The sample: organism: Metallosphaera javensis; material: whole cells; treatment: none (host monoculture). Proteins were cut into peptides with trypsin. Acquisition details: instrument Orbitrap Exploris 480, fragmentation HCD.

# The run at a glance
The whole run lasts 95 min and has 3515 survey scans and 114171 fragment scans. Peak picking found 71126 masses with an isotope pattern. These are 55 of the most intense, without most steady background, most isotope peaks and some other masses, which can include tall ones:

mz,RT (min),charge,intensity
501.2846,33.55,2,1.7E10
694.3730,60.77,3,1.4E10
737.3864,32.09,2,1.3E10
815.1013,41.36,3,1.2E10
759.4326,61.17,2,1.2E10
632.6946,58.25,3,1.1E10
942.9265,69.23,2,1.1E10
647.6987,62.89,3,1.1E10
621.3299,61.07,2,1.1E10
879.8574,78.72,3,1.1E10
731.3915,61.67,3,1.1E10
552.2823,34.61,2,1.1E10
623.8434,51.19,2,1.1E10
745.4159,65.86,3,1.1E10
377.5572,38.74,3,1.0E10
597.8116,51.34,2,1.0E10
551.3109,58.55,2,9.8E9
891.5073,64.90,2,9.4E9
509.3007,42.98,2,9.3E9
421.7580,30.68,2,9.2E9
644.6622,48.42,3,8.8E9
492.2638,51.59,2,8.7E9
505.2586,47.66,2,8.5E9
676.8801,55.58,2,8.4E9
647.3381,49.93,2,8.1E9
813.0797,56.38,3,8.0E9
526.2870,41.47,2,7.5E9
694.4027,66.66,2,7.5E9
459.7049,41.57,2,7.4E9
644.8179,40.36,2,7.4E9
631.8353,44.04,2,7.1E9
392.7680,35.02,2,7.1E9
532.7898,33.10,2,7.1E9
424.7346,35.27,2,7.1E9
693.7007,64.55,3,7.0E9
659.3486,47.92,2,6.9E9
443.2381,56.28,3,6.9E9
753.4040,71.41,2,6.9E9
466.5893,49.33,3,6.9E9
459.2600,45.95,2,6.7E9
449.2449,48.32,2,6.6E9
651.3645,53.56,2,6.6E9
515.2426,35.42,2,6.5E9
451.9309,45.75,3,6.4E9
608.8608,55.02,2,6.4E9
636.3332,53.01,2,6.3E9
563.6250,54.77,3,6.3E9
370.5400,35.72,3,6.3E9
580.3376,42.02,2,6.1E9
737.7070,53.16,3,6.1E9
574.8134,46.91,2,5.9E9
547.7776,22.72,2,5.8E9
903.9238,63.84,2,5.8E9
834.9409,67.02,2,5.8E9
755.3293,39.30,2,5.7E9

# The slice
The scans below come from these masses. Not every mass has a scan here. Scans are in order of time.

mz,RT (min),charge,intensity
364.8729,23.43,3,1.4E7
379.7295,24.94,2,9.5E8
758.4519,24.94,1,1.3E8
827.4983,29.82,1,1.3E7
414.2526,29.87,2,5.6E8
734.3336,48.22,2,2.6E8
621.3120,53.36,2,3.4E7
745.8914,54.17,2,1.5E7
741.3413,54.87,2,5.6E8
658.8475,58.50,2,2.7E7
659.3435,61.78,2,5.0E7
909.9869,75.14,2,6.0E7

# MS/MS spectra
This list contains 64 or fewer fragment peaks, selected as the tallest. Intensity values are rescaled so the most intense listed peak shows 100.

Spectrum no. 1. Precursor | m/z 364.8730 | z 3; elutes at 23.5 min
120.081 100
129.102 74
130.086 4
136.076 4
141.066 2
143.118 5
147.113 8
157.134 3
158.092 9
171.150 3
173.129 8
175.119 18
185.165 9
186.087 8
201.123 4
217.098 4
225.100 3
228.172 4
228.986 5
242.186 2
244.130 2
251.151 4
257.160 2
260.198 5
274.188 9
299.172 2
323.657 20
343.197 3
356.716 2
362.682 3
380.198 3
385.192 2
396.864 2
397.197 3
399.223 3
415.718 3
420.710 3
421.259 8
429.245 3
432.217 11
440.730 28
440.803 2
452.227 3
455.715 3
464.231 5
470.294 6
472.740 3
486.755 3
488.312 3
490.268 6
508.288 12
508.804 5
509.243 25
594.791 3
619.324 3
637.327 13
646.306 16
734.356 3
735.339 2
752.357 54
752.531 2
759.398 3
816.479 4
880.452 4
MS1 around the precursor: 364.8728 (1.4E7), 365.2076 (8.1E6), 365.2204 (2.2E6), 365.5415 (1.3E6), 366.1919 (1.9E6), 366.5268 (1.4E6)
Proposed peptide: IVKDESFVR
Certainty: 0.99
Annotated peaks:
120.081	Imm-F
158.092	y1-NH3
175.119	y1
185.165	a2
228.172	internal VK
244.130	internal KD
257.160	y2-NH3
274.188	y2
343.197	internal VKD
421.259	y3
432.217	y7-NH3^2+
440.730	y7^2+
490.268	y8^2+
508.288	y4
619.324	y5-H2O
637.327	y5
752.357	y6
880.452	y7

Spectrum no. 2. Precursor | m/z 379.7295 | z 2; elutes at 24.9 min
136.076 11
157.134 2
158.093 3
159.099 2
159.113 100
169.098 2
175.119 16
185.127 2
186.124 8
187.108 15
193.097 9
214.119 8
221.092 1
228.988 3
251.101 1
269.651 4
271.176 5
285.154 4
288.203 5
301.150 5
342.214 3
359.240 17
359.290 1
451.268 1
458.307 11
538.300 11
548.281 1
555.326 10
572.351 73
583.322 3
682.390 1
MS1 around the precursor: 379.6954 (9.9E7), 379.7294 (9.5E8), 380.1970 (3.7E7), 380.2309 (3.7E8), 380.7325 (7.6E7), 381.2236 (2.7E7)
Proposed peptide: SVNVAIR
Certainty: 0.98
Annotated peaks:
157.134	internal AI-CO
158.093	y1-NH3
159.113	a2
169.098	b2-H2O
175.119	y1
185.127	internal AI
186.124	internal VN-CO
187.108	b2
214.119	internal VN
271.176	y2-NH3
285.154	internal NVA
288.203	y2
301.150	b3
342.214	y3-NH3
359.240	y3
458.307	y4
555.326	y5-NH3
572.351	y5

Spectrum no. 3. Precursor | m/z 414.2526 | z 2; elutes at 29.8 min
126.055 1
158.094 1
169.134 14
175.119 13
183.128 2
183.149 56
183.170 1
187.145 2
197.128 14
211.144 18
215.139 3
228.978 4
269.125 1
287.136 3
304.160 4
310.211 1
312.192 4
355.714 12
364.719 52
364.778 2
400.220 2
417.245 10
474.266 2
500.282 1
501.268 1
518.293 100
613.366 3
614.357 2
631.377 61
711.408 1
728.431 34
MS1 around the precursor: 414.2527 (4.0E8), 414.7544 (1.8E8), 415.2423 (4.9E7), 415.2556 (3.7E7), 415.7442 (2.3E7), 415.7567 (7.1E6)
Proposed peptide: VPITIER
Certainty: 0.99
Annotated peaks:
158.094	y1-NH3
169.134	a2
175.119	y1
183.149	internal PI-CO
187.145	internal IT-CO
197.128	b2
211.144	internal PI
215.139	internal IT
287.136	y2-NH3
304.160	y2
310.211	b3
312.192	internal PIT
355.714	y6-H2O^2+
364.719	y6^2+
400.220	y3-NH3
417.245	y3
500.282	y4-H2O
501.268	y4-NH3
518.293	y4
613.366	y5-H2O
631.377	y5
711.408	y6-NH3
728.431	y6

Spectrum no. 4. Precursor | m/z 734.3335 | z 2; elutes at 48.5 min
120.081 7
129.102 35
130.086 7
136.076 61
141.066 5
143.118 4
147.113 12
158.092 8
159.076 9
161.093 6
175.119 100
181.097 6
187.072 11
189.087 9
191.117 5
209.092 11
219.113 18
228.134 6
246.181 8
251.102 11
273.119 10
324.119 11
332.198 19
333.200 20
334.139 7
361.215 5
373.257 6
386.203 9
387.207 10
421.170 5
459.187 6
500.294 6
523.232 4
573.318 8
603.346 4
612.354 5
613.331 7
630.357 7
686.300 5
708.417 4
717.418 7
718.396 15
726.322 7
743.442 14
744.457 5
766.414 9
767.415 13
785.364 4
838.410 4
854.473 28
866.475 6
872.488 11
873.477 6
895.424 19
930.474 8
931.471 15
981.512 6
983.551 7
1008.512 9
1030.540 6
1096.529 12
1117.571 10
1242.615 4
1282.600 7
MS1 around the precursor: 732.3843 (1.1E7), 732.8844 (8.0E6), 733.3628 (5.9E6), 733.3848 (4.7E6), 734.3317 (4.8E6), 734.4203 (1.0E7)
Proposed peptide: GEGEDDVYEIVSR
Certainty: 0.90
Annotated peaks:
136.076	Imm-Y
158.092	y1-NH3
159.076	a2
175.119	y1
187.072	b2
603.346	y5
766.414	y6

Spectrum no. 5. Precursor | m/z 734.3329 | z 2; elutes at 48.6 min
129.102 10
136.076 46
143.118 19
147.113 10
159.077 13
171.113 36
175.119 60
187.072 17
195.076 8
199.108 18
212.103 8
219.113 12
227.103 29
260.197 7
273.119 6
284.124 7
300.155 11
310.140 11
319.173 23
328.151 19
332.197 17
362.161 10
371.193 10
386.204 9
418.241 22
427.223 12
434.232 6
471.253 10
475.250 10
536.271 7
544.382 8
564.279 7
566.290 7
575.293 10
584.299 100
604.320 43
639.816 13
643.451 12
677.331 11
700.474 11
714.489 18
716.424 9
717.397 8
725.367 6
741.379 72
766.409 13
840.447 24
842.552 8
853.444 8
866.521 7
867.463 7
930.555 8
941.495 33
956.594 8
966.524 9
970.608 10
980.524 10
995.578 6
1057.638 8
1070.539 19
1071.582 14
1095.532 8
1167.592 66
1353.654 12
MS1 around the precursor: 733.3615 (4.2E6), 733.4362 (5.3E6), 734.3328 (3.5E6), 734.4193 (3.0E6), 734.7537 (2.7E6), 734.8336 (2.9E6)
Same precursor as scan 4 and at about the same time. Shared peaks include that scan's b2, y1 and y6.
Proposed peptide: GEGEDDVYEIVSR
Certainty: 0.90
Annotated peaks:
136.076	Imm-Y
159.077	a2
175.119	y1
187.072	b2
766.409	y6
1095.532	y9

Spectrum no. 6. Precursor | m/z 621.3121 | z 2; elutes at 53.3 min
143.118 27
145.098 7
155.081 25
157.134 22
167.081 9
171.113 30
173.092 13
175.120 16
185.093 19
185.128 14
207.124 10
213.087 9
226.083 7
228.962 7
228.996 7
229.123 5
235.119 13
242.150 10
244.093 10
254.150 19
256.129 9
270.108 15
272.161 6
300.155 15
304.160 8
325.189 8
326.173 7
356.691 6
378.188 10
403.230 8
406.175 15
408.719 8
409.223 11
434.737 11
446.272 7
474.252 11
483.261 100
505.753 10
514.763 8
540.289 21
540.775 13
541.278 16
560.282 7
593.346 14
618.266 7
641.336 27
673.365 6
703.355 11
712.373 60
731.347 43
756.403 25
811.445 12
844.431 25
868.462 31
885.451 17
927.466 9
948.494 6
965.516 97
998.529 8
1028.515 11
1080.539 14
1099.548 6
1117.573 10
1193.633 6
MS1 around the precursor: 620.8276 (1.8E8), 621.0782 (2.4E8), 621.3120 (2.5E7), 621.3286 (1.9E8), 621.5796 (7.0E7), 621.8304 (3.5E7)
Proposed peptide: ENLEYFASLR
Certainty: 0.90
Annotated peaks:
175.120	y1
226.083	b2-H2O
244.093	b2
446.272	y4
593.346	y5
756.403	y6
885.451	y7
998.529	y8

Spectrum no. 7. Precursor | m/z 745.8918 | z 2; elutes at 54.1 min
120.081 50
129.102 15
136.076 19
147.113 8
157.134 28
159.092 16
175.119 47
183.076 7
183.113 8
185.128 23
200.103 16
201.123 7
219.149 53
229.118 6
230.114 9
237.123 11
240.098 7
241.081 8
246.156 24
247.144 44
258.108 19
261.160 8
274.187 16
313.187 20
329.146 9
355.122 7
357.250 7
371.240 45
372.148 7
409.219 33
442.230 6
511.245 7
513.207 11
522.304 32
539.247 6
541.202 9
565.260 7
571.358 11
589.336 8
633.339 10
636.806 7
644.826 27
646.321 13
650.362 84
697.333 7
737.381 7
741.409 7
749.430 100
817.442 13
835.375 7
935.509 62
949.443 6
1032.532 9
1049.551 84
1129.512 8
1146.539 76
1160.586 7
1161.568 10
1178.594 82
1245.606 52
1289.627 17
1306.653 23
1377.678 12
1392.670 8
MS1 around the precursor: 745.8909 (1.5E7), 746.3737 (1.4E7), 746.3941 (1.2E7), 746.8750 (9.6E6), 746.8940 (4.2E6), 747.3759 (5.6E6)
Proposed peptide: LAQENWVQLYAR
Certainty: 0.99
Annotated peaks:
136.076	Imm-Y
157.134	a2
159.092	Imm-W
175.119	y1
185.128	b2
200.103	internal AQ
230.114	internal QE-CO
240.098	internal QE-H2O
246.156	y2
258.108	internal QE
313.187	b3
329.146	internal AQE
372.148	internal QEN
409.219	y3
442.230	b4
522.304	y4
539.247	b5-NH3
633.339	y5-NH3
644.826	y10-H2O^2+
650.362	y5
737.381	p-NH3^2+
749.430	y6
935.509	y7
1032.532	y8-NH3
1049.551	y8
1160.586	y9-H2O
1161.568	y9-NH3
1178.594	y9
1289.627	y10-NH3
1306.653	y10
1377.678	y11

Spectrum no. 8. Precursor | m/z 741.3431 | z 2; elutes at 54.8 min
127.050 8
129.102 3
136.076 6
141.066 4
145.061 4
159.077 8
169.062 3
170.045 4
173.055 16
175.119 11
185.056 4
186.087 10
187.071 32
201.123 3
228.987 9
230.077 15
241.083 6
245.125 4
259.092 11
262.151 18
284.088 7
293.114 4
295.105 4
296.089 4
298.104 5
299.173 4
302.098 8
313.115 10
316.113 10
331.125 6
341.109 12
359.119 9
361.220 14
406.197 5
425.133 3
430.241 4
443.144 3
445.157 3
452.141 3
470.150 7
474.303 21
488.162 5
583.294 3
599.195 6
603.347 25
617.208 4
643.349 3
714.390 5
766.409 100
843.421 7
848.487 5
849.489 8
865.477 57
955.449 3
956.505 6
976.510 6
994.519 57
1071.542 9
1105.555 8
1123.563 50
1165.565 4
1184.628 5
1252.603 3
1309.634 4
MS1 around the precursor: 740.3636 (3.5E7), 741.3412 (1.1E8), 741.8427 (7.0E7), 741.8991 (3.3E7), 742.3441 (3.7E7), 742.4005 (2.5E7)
Proposed peptide: unknown

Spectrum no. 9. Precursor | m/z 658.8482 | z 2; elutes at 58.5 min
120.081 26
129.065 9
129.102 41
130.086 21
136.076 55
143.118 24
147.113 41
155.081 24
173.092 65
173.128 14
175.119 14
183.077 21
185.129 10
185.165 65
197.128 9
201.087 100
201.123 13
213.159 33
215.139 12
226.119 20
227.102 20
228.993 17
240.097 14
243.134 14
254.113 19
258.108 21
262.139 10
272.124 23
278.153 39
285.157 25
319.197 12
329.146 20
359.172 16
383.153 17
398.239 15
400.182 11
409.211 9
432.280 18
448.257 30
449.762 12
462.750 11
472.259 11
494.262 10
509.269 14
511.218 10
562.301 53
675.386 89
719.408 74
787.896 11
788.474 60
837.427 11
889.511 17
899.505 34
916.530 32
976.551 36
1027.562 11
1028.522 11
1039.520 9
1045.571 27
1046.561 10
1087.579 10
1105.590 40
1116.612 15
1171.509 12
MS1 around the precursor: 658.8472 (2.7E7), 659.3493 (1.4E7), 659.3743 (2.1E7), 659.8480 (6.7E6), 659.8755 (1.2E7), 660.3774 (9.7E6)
Proposed peptide: EAAEQILNGIMK
Certainty: 0.99
Annotated peaks:
129.102	y1-H2O
130.086	y1-NH3
147.113	y1
173.092	a2
183.077	b2-H2O
201.087	b2
240.097	internal EQ-H2O
254.113	b3-H2O
258.108	internal EQ
272.124	b3
278.153	y2
285.157	internal LNG
329.146	internal AEQ
383.153	b4-H2O
398.239	internal ILNG
400.182	internal AAEQ
448.257	y4
511.218	b5-H2O
562.301	y5
675.386	y6
788.474	y7
899.505	y8-NH3
916.530	y8
1027.562	y9-H2O
1045.571	y9
1116.612	y10

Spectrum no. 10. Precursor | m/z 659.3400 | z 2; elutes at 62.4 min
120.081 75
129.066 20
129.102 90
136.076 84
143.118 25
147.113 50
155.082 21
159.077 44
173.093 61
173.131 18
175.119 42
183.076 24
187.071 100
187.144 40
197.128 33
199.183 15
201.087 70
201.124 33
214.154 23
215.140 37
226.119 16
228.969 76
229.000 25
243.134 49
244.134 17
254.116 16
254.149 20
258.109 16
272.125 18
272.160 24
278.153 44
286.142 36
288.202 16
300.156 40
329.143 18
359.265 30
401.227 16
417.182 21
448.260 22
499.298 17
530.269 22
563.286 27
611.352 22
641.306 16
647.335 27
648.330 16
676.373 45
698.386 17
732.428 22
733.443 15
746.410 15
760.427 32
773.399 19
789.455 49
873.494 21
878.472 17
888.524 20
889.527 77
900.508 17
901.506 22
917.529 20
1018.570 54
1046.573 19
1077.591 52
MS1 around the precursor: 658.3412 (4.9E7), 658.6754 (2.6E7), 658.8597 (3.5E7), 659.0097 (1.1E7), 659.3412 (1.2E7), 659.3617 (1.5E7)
Relative to scan 9, this peptide measures about 0.98 Da heavier. Shared peaks include scan 9's b2, b3, y1, y2 and y4. Shifted by that mass: scan 9's y5 to 563.286, y6 to 676.373, y7 to 789.455, y9 to 1046.573.
Proposed peptide: EAAEQILN(+0.98)GIMK
Certainty: 0.99
Annotated peaks:
129.102	y1-H2O
147.113	y1
173.093	a2
183.076	b2-H2O
201.087	b2
244.134	a3
254.116	b3-H2O
272.125	b3
278.153	y2
286.142	internal LN(+0.98)G
417.182	internal N(+0.98)GIM
448.260	y4
563.286	y5
676.373	y6
789.455	y7
1046.573	y9

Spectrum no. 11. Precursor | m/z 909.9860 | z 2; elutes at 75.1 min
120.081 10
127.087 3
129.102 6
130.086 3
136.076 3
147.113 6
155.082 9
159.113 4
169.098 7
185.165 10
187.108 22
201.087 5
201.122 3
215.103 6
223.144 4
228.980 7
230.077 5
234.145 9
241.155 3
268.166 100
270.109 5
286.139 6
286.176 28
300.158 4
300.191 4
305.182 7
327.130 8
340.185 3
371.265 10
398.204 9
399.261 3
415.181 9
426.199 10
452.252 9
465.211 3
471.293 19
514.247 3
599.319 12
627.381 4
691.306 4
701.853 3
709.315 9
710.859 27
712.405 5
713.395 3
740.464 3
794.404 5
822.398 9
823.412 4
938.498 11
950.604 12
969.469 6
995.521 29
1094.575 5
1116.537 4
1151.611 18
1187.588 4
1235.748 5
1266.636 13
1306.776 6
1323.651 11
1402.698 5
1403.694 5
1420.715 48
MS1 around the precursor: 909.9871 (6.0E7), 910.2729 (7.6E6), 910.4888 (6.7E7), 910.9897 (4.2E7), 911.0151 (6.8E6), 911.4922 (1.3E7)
Proposed peptide: VSVIPGDGVGPEIFFASK
Certainty: 0.99
Annotated peaks:
120.081	Imm-F
127.087	internal PG-CO
129.102	y1-H2O
130.086	y1-NH3
147.113	y1
155.082	internal PG
159.113	a2
169.098	b2-H2O
187.108	b2
230.077	internal GDG
234.145	y2
268.166	b3-H2O
270.109	internal PGD
286.176	b3
300.191	internal SVI
305.182	y3
327.130	internal PGDG
340.185	internal PEI
371.265	a4
399.261	b4
426.199	internal PGDGV
452.252	y4
599.319	y5
701.853	y14-H2O^2+
710.859	y14^2+
712.405	y6
938.498	y8
995.521	y9
1151.611	y11
1266.636	y12
1323.651	y13
1402.698	y14-H2O
1403.694	y14-NH3
1420.715	y14

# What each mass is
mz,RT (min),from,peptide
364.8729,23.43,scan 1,IVKDESFVR
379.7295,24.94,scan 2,SVNVAIR
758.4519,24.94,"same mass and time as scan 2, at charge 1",SVNVAIR
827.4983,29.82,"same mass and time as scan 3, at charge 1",VPITIER
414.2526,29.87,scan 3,VPITIER
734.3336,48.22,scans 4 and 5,GEGEDDVYEIVSR
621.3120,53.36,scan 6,ENLEYFASLR
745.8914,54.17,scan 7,LAQENWVQLYAR
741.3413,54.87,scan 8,unknown
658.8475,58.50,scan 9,EAAEQILNGIMK
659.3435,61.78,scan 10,EAAEQILN(+0.98)GIMK
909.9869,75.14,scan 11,VSVIPGDGVGPEIFFASK